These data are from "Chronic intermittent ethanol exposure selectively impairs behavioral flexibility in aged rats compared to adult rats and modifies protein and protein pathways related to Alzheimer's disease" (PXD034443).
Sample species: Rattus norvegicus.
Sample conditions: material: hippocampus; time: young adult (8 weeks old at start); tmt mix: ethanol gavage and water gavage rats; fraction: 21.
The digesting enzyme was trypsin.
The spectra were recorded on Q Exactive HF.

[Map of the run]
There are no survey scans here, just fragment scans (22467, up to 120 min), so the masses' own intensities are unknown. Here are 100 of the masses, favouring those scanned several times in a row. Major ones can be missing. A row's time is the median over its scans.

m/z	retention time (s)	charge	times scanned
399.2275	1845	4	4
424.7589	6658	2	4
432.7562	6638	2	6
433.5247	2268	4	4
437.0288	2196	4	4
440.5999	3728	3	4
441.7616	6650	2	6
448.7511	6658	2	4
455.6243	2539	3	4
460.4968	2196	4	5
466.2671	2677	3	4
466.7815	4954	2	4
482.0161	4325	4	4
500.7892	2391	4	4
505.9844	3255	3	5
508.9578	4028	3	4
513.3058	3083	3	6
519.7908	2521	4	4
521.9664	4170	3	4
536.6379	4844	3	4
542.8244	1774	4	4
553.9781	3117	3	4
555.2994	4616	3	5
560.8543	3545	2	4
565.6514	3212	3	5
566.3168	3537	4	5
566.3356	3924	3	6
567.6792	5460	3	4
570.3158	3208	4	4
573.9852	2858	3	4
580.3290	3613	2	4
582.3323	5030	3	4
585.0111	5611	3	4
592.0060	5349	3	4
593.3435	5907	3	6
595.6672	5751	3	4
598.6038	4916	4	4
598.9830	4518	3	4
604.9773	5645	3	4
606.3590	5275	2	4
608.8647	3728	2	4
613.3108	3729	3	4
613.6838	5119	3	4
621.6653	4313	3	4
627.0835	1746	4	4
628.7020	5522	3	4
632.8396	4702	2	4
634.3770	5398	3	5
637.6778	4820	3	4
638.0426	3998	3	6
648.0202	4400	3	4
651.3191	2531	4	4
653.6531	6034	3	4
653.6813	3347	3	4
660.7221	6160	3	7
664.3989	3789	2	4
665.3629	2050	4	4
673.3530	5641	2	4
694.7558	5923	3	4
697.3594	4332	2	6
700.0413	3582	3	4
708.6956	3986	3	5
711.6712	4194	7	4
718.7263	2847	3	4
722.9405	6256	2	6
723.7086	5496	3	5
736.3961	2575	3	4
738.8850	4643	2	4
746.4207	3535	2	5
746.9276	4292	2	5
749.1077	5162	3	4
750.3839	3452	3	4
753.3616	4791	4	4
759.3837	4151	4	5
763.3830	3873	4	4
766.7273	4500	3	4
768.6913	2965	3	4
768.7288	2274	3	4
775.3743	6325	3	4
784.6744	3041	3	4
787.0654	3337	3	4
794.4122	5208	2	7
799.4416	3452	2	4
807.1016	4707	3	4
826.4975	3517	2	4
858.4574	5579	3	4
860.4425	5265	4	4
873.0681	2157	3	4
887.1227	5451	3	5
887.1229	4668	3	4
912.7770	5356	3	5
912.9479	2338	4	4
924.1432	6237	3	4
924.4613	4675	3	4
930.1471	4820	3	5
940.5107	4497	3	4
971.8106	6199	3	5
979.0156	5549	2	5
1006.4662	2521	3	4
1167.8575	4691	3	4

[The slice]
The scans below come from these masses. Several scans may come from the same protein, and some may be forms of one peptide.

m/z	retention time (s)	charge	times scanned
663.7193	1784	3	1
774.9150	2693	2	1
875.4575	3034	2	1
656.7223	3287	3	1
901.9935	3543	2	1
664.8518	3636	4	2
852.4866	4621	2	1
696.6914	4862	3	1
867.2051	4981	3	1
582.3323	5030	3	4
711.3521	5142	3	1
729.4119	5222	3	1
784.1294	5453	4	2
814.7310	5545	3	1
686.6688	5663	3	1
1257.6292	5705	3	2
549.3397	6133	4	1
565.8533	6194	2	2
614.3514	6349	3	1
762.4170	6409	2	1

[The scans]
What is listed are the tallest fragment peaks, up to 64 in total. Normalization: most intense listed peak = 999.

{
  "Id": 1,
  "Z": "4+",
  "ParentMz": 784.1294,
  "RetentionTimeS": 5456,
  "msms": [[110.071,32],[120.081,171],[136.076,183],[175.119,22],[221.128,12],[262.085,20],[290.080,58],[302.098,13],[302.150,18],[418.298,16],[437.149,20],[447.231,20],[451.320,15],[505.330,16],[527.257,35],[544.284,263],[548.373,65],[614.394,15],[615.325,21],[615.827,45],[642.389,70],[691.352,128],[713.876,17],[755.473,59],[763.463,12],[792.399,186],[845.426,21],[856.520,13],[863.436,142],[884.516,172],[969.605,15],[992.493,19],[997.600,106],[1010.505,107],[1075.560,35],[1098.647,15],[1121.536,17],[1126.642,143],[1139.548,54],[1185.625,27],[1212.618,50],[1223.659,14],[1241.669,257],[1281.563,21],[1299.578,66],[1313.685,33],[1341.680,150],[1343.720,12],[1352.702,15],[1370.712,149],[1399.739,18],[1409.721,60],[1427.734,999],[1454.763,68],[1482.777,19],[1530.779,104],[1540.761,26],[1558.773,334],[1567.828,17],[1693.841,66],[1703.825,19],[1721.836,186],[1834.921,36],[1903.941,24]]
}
Matched peaks: y1 (175.119); y4 (447.231); y5 (544.284); y6 (691.352); y7 (792.399); y8 (863.436); y9 (1010.505); y10 (1139.548); y11 (1299.578); b1 (418.298); b2 (505.330); b3 (642.389); b4 (755.473); b5 (884.516); b6 (997.600); b7 (1126.642); b8 (1241.669); b9 (1370.712); b10 (1427.734); b11 (1558.773); b12 (1721.836); b13 (1834.921); y5-NH3 (527.257); y8-H2O (845.426); y9-H2O (992.493); y10-H2O (1121.536); y11-H2O (1281.563); b8-H2O (1223.659); b9-H2O (1352.702); b10-H2O (1409.721); b11-H2O (1540.761); b12-H2O (1703.825); a3 (614.394); a5 (856.520); a6 (969.605); a7 (1098.647); a10 (1399.739); a11 (1530.779); a12 (1693.841); internal-C(cam)E-CO (262.085); internal-C(cam)E (290.080); internal-DEG (302.098); internal-C(cam)EF (437.149); imm. H (110.071); imm. F (120.081); imm. Y (136.076)
First choice: (tmtpro)-LSHLELEDEGMYIC(cam)EFATFPTGNR (99%)
Protein: Nectin-1 (Nectin1, A6J3U6)

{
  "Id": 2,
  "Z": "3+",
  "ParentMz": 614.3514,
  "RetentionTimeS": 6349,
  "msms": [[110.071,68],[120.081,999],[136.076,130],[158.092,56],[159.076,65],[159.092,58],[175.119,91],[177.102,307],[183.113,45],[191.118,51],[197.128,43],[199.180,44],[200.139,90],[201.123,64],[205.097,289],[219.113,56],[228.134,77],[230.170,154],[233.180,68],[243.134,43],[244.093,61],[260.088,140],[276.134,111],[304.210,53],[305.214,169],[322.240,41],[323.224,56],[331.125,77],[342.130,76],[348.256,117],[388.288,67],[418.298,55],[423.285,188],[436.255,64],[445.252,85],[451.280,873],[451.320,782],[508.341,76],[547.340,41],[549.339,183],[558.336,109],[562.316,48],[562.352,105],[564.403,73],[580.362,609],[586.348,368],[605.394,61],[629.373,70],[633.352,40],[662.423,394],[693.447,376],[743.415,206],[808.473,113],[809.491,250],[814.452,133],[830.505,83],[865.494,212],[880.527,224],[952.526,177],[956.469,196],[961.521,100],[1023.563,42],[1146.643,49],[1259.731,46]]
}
Matched peaks: y1 (175.119); y4 (445.252); y5 (558.336); y6 (629.373); y7 (743.415); y8 (814.452); y9 (961.521); b1 (436.255); b2 (549.339); b3 (662.423); b4 (809.491); b5 (880.527); y1-NH3 (158.092); imm. F (120.081); whole tag (305.214)
First choice: (tmtpro)-MLLFAFANALAQAR (99%)
Protein: Large ribosomal subunit protein mL37 (Mrpl37, Q6AXT0)

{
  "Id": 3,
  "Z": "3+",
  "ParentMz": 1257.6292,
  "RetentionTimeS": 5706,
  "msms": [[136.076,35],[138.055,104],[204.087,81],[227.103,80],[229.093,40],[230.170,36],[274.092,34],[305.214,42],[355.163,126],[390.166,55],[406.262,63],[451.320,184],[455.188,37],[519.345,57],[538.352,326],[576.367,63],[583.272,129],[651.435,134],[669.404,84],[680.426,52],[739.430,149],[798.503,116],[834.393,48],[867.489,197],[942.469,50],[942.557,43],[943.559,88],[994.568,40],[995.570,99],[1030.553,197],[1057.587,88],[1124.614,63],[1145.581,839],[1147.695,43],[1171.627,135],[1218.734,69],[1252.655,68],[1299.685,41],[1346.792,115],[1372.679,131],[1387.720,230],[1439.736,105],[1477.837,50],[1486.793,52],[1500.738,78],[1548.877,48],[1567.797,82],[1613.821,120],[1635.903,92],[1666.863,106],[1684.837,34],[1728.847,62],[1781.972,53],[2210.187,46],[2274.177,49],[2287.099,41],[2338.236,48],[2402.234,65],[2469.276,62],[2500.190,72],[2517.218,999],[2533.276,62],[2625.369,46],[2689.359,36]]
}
Matched peaks: y1 (451.320); y2 (538.352); y3 (651.435); y4 (798.503); y6 (942.557); y7 (1057.587); y8 (1171.627); y9 (1299.685); b1 (406.262); b2 (519.345); b3 (576.367); b4 (739.430); b5 (867.489); b6 (1030.553); b7 (1145.581); internal-PEQ (355.163); internal-PEQLD (583.272); imm. Y (136.076); whole tag (305.214)
First choice: (tmtpro)-TLGYQYDPEQLDLAENMVSQNDGSFISK(tmtpro) (99%)
Protein: Nectin-1 (Nectin1, A6J3U6)

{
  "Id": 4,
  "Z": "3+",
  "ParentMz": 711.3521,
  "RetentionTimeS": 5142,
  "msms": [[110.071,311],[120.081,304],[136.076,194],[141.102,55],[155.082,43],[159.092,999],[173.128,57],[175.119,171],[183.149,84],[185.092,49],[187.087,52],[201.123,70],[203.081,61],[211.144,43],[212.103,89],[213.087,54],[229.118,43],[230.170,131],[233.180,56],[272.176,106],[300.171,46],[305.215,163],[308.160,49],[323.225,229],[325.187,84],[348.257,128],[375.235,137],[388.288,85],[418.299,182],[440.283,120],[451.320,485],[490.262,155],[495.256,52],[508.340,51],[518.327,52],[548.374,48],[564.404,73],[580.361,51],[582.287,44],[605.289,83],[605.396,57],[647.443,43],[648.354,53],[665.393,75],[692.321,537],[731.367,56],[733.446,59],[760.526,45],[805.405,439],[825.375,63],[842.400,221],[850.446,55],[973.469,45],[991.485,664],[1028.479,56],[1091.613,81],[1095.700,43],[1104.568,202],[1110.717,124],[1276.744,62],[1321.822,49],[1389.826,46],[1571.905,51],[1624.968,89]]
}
Matched peaks: y1 (175.119); y3 (375.235); y4 (490.262); y5 (605.289); y6 (692.321); y7 (805.405); y8 (991.485); y9 (1104.568); b2 (212.103); b3 (325.187); b8 (842.400); b9 (1028.479); y8-H2O (973.469); b3-NH3 (308.160); b5-H2O (495.256); b6-H2O (582.287); b8-NH3 (825.375); internal-LS-CO (173.128); internal-PL-CO (183.149); internal-LS (201.123); internal-PL (211.144); internal-WL-CO (272.176); internal-WL (300.171); imm. W (159.092)
First choice: NPLSTSNQWLWISDDTVR (99%)
Protein: Ubiquitin carboxyl-terminal hydrolase 30 (Usp30, D3ZPG5)

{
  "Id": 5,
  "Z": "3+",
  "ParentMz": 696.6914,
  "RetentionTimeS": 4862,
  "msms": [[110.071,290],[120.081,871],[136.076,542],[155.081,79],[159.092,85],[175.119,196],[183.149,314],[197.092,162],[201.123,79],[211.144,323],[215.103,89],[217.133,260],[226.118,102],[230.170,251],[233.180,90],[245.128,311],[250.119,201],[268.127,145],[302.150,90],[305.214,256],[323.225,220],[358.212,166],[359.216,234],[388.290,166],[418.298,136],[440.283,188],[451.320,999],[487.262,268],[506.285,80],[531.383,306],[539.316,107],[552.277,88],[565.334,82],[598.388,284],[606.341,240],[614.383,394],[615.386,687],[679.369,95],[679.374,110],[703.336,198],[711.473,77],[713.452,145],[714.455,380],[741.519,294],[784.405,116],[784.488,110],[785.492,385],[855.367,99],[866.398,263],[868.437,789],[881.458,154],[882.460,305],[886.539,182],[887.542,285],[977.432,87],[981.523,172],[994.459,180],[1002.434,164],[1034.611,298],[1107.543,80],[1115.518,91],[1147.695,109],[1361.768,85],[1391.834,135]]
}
Matched peaks: y1 (175.119); y4 (487.262); y6 (703.336); y7 (866.398); y8 (994.459); y9 (1107.543); y14+++ (552.277); b3 (606.341); b5 (868.437); b6 (981.523); y8-NH3 (977.432); imm. F (120.081); imm. Y (136.076); whole tag (305.214)
First choice: (tmtpro)-ETAFDILQYSEPQSR (99%)
Protein: Lactosylceramide alpha-2,3-sialyltransferase (St3gal5, Q68G12)

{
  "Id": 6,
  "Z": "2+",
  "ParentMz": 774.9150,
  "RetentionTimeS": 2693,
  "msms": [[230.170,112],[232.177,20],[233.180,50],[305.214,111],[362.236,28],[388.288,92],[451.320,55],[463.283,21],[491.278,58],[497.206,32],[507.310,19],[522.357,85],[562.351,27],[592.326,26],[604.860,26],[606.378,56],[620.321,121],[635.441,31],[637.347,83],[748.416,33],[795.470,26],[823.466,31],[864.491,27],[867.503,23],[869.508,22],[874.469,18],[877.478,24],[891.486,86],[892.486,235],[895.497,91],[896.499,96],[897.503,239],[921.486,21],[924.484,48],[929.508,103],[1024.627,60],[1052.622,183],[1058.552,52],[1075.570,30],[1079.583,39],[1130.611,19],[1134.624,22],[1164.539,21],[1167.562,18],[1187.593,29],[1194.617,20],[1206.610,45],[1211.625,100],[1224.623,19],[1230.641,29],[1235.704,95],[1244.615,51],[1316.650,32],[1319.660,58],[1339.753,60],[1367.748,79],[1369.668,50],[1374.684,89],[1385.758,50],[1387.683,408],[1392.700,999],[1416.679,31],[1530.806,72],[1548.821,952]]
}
Matched peaks: y4 (497.206); y5 (929.508); y6 (1058.552); y7 (1187.593); b1 (362.236); b2 (491.278); b3 (620.321); b4 (1052.622); b7 (1367.748); a2 (463.283); a3 (592.326); a4 (1024.627); a7 (1339.753); precursor (1548.821); whole tag (305.214)
First choice: (tmtpro)-GEEK(tmtpro)PSMY (90%)
Protein: Proteasome activator complex subunit 2 (Psme2, Q63798)

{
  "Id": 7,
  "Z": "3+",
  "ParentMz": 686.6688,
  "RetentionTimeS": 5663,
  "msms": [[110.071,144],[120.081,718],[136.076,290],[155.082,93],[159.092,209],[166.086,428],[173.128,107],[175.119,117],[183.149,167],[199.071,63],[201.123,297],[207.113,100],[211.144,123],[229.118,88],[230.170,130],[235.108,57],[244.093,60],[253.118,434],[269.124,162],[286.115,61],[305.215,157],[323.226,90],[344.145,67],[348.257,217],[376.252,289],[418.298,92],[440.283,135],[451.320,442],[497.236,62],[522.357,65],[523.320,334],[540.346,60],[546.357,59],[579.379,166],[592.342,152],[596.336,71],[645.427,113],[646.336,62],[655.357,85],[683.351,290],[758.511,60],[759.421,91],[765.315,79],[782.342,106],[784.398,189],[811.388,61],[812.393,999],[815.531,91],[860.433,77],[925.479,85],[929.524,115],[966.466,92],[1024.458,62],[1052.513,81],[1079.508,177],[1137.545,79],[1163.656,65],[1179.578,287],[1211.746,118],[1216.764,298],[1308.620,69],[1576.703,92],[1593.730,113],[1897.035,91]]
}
Matched peaks: y1 (166.086); y2 (253.118); b1 (376.252); b2 (523.320); b3 (683.351); b4 (812.393); b6 (966.466); b8 (1179.578); b9 (1308.620); b12 (1593.730); y2-H2O (235.108); b12-NH3 (1576.703); a1 (348.257); a3 (655.357); a4 (784.398); internal-PG (155.082); internal-LS-CO (173.128); internal-LS (201.123); internal-VE (229.118); internal-EN (244.093); internal-PGN (269.124); internal-NNG (286.115); internal-PGNVE (497.236); imm. F (120.081); whole tag (305.215)
First choice: (tmtpro)-AFC(cam)EPGNVENNGVLSF (99%)
Protein: Tyrosine--tRNA ligase, cytoplasmic (Yars1, Q4KM49)

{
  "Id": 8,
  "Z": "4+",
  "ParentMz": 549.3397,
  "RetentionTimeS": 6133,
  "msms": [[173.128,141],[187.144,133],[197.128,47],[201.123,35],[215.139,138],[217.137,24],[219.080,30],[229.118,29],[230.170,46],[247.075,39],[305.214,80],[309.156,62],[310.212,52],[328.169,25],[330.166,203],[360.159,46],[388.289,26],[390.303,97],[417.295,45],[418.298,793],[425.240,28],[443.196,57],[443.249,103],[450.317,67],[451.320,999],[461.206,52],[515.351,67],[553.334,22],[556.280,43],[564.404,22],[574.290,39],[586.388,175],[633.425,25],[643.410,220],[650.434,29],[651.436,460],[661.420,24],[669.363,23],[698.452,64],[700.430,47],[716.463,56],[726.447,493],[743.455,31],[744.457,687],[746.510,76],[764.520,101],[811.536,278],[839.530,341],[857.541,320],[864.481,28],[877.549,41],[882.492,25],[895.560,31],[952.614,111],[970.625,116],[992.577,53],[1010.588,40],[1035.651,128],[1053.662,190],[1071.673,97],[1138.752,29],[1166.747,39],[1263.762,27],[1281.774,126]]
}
Matched peaks: y1 (451.320); y3 (651.436); y4 (764.520); y5 (895.560); y6 (1010.588); b1 (418.298); b2 (515.351); b3 (586.388); b4 (643.410); b5 (744.457); b6 (857.541); b7 (970.625); b8 (1071.673); y3-H2O (633.425); y4-H2O (746.510); y5-H2O (877.549); y6-H2O (992.577); y7-H2O++ (553.334); b5-H2O (726.447); b6-H2O (839.530); b7-H2O (952.614); b8-H2O (1053.662); b9-H2O (1166.747); b10-H2O (1281.774); a1 (390.303); a5 (716.463); internal-TV-CO (173.128); internal-TI-CO (187.144); internal-TI-H2O (197.128); internal-TV (201.123); internal-TI (215.139); internal-DM-CO (219.080); internal-LD (229.118); internal-DM (247.075); internal-TLD (330.166); internal-LDM (360.159); internal-LTLD (443.249); internal-TLDM (461.206); whole tag (305.214)
First choice: (tmtpro)-IPAGTILTLDMLTVK(tmtpro) (99%)
Protein: N-acetylneuraminate-9-phosphate synthase (Nans, A0A8I6GKW3)

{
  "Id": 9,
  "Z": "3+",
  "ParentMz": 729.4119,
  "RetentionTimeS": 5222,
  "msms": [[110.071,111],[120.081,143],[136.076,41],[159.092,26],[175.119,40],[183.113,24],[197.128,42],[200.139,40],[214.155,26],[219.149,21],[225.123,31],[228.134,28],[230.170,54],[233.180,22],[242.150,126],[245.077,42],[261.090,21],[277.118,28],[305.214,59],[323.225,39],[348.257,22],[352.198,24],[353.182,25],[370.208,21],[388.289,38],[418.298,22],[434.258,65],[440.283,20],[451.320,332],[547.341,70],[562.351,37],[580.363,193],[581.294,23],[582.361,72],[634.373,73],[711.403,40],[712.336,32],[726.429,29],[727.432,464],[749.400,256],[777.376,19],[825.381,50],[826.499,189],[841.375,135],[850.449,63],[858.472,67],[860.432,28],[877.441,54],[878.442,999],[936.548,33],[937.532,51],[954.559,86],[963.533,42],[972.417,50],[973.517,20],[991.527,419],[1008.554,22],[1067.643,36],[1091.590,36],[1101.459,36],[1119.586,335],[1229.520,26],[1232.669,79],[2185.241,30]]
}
Matched peaks: y1 (451.320); y2 (580.363); y3 (727.432); y4 (826.499); y5 (954.559); y6 (1067.643); b1 (434.258); b2 (547.341); b3 (634.373); b4 (749.400); b5 (878.442); b6 (991.527); b7 (1119.586); b8 (1232.669); y2-H2O (562.351); y5-H2O (936.548); y5-NH3 (937.532); b5-H2O (860.432); b6-H2O (973.517); a5 (850.449); a6 (963.533); a7 (1091.590); internal-QV-CO (200.139); internal-IQ-CO (214.155); internal-QV (228.134); internal-IQ (242.150); internal-DE (245.077); internal-FE (277.118); internal-QIQ (370.208); imm. F (120.081); whole tag (305.214)
First choice: (tmtpro)-ELSDEIQIQVFEK(tmtpro) (99%)
Protein: Nuclear pore membrane glycoprotein 210 (Nup210, P11654)

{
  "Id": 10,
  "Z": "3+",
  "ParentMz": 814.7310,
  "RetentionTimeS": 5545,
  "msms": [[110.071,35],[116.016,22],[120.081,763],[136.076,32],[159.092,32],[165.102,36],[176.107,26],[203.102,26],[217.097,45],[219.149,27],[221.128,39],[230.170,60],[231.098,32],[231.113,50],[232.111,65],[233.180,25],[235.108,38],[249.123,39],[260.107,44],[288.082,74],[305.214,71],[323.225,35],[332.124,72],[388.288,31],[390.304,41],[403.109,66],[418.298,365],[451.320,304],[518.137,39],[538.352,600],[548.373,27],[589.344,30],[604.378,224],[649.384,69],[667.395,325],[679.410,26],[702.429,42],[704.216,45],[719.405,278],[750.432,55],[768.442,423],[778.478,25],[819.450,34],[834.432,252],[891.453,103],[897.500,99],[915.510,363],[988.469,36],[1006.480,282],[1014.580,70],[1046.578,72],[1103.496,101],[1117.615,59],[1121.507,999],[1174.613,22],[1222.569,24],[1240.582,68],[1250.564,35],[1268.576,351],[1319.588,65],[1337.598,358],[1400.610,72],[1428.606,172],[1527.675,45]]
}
Matched peaks: y1 (451.320); y2 (538.352); y3 (667.395); y4 (768.442); y5 (915.510); y6 (1014.580); y7 (1174.613); b1 (418.298); b2 (604.378); b3 (719.405); b4 (834.432); b5 (891.453); b6 (1006.480); b7 (1121.507); b8 (1268.576); b9 (1428.606); b10 (1527.675); y3-H2O (649.384); y4-H2O (750.432); y5-H2O (897.500); b6-H2O (988.469); b7-H2O (1103.496); b8-H2O (1250.564); a1 (390.304); a8 (1240.582); a9 (1400.610); internal-TE-CO (203.102); internal-FT-CO (221.128); internal-TE (231.098); internal-FT-H2O (231.113); internal-C(cam)V-CO (232.111); internal-FT (249.123); internal-C(cam)V (260.107); internal-DDG (288.082); internal-DDGD (403.109); imm. F (120.081); imm. W (159.092); whole tag (305.214)
First choice: (tmtpro)-IWDDGDDFC(cam)VFTESK(tmtpro) (99%)
Protein: RNA helicase (Dhx57, A0A0G2JZH9)

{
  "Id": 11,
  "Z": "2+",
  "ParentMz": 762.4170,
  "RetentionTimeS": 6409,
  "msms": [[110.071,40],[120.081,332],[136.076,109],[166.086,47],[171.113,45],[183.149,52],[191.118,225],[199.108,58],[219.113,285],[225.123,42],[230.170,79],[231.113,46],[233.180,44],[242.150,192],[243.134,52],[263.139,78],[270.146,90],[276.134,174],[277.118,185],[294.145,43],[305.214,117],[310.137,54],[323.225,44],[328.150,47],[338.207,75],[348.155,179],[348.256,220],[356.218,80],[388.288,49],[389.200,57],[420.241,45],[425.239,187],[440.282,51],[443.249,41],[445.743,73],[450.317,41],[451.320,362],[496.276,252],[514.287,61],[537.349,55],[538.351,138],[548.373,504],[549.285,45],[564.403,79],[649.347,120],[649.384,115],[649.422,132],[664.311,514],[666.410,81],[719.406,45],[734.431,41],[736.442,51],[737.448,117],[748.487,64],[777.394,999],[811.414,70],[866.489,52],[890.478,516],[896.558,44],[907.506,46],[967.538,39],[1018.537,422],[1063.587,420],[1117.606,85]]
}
Matched peaks: y1 (166.086); y2 (294.145); b1 (420.241); b2 (549.285); b3 (664.311); b4 (777.394); b5 (890.478); b6 (1018.537); b7 (1117.606); y2-H2O (276.134); y2-NH3 (277.118); imm. F (120.081); whole tag (305.214)
First choice: (tmtpro)-DEDILQVLQF (99%)
Protein: Rho GTPase-activating protein 21 (Arhgap21, A0A8I6GDA1)

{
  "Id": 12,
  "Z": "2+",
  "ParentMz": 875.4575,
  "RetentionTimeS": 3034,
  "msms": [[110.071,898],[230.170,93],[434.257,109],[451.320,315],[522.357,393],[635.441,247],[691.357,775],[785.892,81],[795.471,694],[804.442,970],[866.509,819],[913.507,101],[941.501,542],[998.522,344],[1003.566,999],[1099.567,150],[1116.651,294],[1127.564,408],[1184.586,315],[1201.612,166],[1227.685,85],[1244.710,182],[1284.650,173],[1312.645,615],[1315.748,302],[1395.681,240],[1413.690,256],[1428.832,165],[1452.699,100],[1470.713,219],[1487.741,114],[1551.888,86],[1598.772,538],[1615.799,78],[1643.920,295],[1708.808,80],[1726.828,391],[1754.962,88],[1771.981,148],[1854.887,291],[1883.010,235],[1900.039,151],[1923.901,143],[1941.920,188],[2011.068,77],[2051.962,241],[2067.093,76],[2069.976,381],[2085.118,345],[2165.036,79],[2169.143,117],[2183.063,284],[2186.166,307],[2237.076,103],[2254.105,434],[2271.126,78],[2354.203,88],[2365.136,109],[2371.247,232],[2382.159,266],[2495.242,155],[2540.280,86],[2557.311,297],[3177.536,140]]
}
Matched peaks: none made
First choice: not identified

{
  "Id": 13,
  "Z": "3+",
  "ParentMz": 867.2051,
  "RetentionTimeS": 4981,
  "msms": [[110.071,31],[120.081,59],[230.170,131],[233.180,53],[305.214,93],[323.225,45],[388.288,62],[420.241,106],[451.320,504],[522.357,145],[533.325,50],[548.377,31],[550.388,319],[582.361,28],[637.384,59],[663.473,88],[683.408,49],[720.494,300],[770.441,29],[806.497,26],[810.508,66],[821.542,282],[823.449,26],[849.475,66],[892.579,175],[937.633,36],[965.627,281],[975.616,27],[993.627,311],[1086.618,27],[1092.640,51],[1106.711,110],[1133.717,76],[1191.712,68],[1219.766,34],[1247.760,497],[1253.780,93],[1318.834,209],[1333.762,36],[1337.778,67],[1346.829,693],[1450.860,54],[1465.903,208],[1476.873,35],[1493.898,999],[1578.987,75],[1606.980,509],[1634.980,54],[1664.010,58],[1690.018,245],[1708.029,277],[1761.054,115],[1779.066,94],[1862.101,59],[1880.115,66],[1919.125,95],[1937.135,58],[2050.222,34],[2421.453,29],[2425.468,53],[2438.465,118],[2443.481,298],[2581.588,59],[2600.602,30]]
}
Matched peaks: y1 (451.320); y2 (550.388); y3 (663.473); y4 (720.494); y5 (821.542); y6 (892.579); y7 (993.627); y8 (1106.711); y9 (1253.780); y13 (1634.980); b1 (420.241); b2 (533.325); b3 (965.627); b5 (1133.717); b6 (1247.760); b7 (1346.829); b8 (1493.898); b9 (1606.980); b10 (1708.029); b11 (1779.066); b12 (1880.115); b13 (1937.135); b14 (2050.222); y7-H2O (975.616); b8-NH3 (1476.873); b10-H2O (1690.018); b11-H2O (1761.054); b12-H2O (1862.101); b13-H2O (1919.125); a3 (937.633); a6 (1219.766); a7 (1318.834); a8 (1465.903); a9 (1578.987); imm. F (120.081); whole tag (305.214)
First choice: (tmtpro)-DIK(tmtpro)PANVFITATGIVK(tmtpro) (99%)
Protein: Serine/threonine-protein kinase Nek6 (Nek6, P59895)

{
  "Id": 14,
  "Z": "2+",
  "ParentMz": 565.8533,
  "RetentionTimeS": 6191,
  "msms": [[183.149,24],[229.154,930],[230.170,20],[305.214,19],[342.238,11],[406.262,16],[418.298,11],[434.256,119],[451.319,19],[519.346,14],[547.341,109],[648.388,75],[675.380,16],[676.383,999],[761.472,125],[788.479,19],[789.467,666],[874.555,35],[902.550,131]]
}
Matched peaks: y2 (229.154); y3 (342.238); b1 (434.256); b2 (547.341); b3 (676.383); b4 (789.467); b5 (902.550); a1 (406.262); a2 (519.346); a3 (648.388); a4 (761.472); a5 (874.555); whole tag (305.214)
First choice: (tmtpro)-ELEIIPL (95%)
Protein: Inositol monophosphatase 1 (Impa1, P97697)

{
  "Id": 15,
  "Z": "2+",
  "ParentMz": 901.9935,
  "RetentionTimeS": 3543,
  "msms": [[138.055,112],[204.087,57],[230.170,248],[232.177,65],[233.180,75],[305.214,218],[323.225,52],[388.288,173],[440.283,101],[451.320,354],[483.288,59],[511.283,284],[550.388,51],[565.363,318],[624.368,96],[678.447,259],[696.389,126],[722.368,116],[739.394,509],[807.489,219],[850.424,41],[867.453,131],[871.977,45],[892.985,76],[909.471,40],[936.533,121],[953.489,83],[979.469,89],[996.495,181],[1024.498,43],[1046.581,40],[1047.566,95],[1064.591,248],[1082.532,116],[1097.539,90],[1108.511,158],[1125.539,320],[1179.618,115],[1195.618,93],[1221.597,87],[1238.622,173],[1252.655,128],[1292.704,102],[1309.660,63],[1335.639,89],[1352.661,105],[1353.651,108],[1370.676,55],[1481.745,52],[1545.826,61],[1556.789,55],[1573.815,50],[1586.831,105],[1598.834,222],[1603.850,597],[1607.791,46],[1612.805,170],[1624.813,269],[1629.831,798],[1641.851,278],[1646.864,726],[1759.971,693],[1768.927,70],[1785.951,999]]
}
Matched peaks: y1 (451.320); y2 (565.363); y3 (678.447); y4 (807.489); y5 (936.533); y6 (1064.591); b4 (739.394); b5 (867.453); b6 (996.495); b7 (1125.539); b8 (1238.622); b9 (1352.661); y6-H2O (1046.581); y6-NH3 (1047.566); b5-NH3 (850.424); b6-NH3 (979.469); b7-NH3 (1108.511); b8-NH3 (1221.597); b9-NH3 (1335.639); a7 (1097.539); precursor-H2O++ (892.985); whole tag (305.214)
First choice: (tmtpro)-ISSM(ox)QEELNK(tmtpro) (99%)
Protein: Rho GTPase-activating protein 21 (Arhgap21, A0A8I6GDA1)

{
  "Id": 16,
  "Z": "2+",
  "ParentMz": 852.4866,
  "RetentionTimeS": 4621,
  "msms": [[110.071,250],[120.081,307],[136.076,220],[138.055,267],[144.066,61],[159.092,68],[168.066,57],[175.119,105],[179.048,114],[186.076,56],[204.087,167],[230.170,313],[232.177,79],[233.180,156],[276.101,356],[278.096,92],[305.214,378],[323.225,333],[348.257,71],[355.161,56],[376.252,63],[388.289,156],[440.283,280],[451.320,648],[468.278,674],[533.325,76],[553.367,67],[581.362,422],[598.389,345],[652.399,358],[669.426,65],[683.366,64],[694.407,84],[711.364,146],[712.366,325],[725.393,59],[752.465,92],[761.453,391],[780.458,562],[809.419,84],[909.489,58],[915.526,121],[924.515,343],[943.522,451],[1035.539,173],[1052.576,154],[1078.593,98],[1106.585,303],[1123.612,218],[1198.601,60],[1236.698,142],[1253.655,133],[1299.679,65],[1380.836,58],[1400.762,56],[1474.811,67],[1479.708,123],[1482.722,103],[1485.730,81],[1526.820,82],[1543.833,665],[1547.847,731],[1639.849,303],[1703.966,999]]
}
Matched peaks: y1 (451.320); y2 (598.389); y3 (761.453); y4 (924.515); y5 (1052.576); y6 (1123.612); y7 (1236.698); b1 (468.278); b2 (581.362); b3 (652.399); b4 (780.458); b5 (943.522); b6 (1106.585); b7 (1253.655); y5-NH3 (1035.539); a1 (440.283); a2 (553.367); a4 (752.465); a5 (915.526); a6 (1078.593); precursor (1703.966); imm. F (120.081); imm. Y (136.076); whole tag (305.214)
First choice: (tmtpro)-YLAQYYFK(tmtpro) (99%)
Protein: Cell division cycle 23 (Cdc23, A0A8I6AB31)

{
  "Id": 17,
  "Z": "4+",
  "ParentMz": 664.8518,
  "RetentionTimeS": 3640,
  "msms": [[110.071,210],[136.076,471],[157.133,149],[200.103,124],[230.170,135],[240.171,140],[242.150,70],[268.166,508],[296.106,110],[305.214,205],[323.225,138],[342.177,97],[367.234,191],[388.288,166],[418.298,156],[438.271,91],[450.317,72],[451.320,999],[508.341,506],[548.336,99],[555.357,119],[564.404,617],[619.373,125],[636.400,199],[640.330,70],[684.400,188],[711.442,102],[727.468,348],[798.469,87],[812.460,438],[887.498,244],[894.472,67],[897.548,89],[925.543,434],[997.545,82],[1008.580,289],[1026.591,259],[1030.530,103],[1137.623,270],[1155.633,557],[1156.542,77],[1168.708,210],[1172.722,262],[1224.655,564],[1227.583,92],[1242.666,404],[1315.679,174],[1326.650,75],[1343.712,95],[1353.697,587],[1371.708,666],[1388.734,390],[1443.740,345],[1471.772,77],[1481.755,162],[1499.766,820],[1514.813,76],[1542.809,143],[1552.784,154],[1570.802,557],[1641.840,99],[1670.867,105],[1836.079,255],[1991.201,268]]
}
Matched peaks: y1 (451.320); y2 (564.404); y3 (727.468); y4 (887.498); b1 (418.298); b2 (555.357); b3 (684.400); b4 (812.460); b5 (925.543); b6 (1026.591); b7 (1155.633); b8 (1242.666); b9 (1371.708); b10 (1499.766); b11 (1570.802); b12 (1641.840); b6-H2O (1008.580); b7-H2O (1137.623); b8-H2O (1224.655); b9-H2O (1353.697); b10-H2O (1481.755); b11-H2O (1552.784); a5 (897.548); a9 (1343.712); a10 (1471.772); a11 (1542.809); internal-QA (200.103); internal-QL (242.150); imm. H (110.071); imm. Y (136.076); whole tag (305.214)
First choice: (tmtpro)-LHEQLTESEQAAQC(cam)YIK(tmtpro) (99%)
Protein: Cell division cycle 23 (Cdc23, A0A8I6AB31)

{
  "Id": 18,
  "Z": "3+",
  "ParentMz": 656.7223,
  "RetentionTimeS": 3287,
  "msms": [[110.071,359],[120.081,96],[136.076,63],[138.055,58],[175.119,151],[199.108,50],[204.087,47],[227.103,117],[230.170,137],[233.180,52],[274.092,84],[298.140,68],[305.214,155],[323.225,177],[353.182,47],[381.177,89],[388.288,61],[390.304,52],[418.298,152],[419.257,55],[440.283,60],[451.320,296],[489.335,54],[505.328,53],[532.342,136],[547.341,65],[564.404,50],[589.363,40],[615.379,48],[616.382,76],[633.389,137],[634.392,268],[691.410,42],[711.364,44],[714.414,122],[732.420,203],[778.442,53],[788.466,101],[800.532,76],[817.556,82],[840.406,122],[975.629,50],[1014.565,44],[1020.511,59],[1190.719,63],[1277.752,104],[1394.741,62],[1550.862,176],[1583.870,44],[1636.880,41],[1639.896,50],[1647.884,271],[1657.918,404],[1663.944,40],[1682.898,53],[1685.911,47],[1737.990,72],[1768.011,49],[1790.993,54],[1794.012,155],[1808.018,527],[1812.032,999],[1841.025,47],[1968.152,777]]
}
Matched peaks: y1 (175.119); y4 (817.556); y6 (975.629); y8 (1190.719); y9 (1277.752); y10++ (732.420); y11 (1550.862); b1 (418.298); b2 (505.328); b3 (691.410); b4 (778.442); y4-NH3 (800.532); a1 (390.304); precursor (1968.152); whole tag (305.214)
First choice: (tmtpro)-LSWSSQGTPLK(tmtpro)R (99%)
Protein: Ubiquitin carboxyl-terminal hydrolase 30 (Usp30, D3ZPG5)

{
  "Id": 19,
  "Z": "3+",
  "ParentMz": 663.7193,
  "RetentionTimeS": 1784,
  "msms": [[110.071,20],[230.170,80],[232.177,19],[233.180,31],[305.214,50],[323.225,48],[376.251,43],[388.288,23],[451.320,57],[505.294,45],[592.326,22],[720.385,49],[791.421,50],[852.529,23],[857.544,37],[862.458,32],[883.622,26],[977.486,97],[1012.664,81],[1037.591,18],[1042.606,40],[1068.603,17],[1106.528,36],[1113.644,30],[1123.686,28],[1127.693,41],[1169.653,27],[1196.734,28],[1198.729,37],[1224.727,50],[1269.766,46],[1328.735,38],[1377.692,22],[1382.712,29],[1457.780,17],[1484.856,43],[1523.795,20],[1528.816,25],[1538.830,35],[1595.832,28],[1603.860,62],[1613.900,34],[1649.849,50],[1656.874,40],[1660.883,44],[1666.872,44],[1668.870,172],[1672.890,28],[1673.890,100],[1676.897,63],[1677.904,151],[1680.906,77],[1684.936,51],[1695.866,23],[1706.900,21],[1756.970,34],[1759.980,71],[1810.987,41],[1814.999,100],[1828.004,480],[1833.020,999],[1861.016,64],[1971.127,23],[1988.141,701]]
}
Matched peaks: y1 (451.320); y2 (883.622); y3 (1012.664); y4 (1127.693); y5 (1198.729); y6 (1269.766); y8 (1484.856); y9 (1613.900); b1 (376.251); b2 (505.294); b3 (592.326); b4 (720.385); b5 (791.421); b6 (862.458); b7 (977.486); b8 (1106.528); b9 (1538.830); whole tag (305.214)
First choice: (tmtpro)-AESQAADEK(tmtpro)K(tmtpro) (99%)
Protein: SWI/SNF related, matrix associated, actin dependent regulator of chromatin, subfamily c, member 2 (Smarcc2, D4A510)

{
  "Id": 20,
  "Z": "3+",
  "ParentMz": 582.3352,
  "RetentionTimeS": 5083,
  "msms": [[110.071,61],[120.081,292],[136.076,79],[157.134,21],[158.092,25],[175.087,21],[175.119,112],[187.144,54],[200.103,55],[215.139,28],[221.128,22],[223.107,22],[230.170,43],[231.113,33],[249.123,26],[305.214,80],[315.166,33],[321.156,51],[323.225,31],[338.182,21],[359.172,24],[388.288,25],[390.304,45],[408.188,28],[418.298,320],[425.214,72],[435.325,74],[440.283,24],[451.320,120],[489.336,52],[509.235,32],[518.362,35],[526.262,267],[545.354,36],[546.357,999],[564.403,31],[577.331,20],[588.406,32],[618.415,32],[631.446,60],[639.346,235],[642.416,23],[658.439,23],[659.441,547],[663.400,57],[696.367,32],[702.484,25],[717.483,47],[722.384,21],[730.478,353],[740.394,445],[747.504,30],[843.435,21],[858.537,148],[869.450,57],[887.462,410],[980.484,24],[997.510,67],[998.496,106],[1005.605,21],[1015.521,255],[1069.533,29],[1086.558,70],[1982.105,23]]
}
Matched peaks: y1 (175.119); y2 (338.182); y3 (425.214); y4 (526.262); y5 (639.346); y6 (740.394); y7 (887.462); y8 (1015.521); y9 (1086.558); b1 (418.298); b2 (546.357); b3 (659.441); b4 (730.478); b5 (858.537); b6 (1005.605); y1-NH3 (158.092); y2-NH3 (321.156); y3-NH3 (408.188); y4-NH3 (509.235); y6-H2O (722.384); y7-H2O (869.450); y8-H2O (997.510); y8-NH3 (998.496); y9-NH3 (1069.533); b3-NH3 (642.416); a1 (390.304); a2 (518.362); a3 (631.446); a4 (702.484); internal-TI-CO (187.144); internal-AQ (200.103); internal-TI (215.139); internal-FT-CO (221.128); internal-FT-H2O (231.113); internal-FT (249.123); imm. F (120.081); imm. Y (136.076); whole tag (305.214)
First choice: (tmtpro)-LQLAQFTITSYR (99%)
Protein: Gamma-aminobutyric acid receptor subunit delta (Gabrd, P18506)

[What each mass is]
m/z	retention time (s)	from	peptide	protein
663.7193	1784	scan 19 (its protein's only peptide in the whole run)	(tmtpro)-AESQAADEK(tmtpro)K(tmtpro)	Smarcc2 (rests on one peptide)
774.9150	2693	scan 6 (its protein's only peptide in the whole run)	(tmtpro)-GEEK(tmtpro)PSMY	Psme2 (rests on one peptide)
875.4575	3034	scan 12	no label	-
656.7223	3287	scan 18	(tmtpro)-LSWSSQGTPLK(tmtpro)R	Usp30
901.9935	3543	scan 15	(tmtpro)-ISSM(ox)QEELNK(tmtpro)	Arhgap21
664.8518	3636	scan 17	(tmtpro)-LHEQLTESEQAAQC(cam)YIK(tmtpro)	Cdc23
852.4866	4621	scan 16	(tmtpro)-YLAQYYFK(tmtpro)	Cdc23
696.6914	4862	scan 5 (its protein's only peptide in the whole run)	(tmtpro)-ETAFDILQYSEPQSR	St3gal5 (rests on one peptide)
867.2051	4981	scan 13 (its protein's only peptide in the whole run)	(tmtpro)-DIK(tmtpro)PANVFITATGIVK(tmtpro)	Nek6 (rests on one peptide)
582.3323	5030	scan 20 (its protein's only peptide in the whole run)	(tmtpro)-LQLAQFTITSYR	Gabrd (rests on one peptide)
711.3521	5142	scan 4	NPLSTSNQWLWISDDTVR	Usp30
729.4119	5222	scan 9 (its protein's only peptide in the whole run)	(tmtpro)-ELSDEIQIQVFEK(tmtpro)	Nup210 (rests on one peptide)
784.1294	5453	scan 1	(tmtpro)-LSHLELEDEGMYIC(cam)EFATFPTGNR	Nectin1
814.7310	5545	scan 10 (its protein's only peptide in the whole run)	(tmtpro)-IWDDGDDFC(cam)VFTESK(tmtpro)	Dhx57 (rests on one peptide)
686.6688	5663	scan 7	(tmtpro)-AFC(cam)EPGNVENNGVLSF	Yars1
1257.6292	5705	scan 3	(tmtpro)-TLGYQYDPEQLDLAENMVSQNDGSFISK(tmtpro)	Nectin1
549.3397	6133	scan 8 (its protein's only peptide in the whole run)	(tmtpro)-IPAGTILTLDMLTVK(tmtpro)	Nans (rests on one peptide)
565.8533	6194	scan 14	(tmtpro)-ELEIIPL	Impa1
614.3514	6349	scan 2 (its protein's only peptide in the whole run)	(tmtpro)-MLLFAFANALAQAR	Mrpl37 (rests on one peptide)
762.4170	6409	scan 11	(tmtpro)-DEDILQVLQF	Arhgap21

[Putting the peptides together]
- Scans 1 and 3: 2 peptides of Nectin-1 (Nectin1, A6J3U6). These scans cover residues 111-134 and 483-510 of its 515 residues.
- Scans 4 and 18: 2 peptides of Ubiquitin carboxyl-terminal hydrolase 30 (Usp30, D3ZPG5). These scans cover residues 328-339 and 465-482 of its 517 residues.
- Scans 11 and 15: 2 peptides of Rho GTPase-activating protein 21 (Arhgap21, A0A8I6GDA1). These scans cover residues 163-172 and 1224-1233 of its 1981 residues.
- Scans 16 and 17: 2 peptides of Cell division cycle 23 (Cdc23, A0A8I6AB31). These scans cover residues 476-492 and 515-522 of its 597 residues.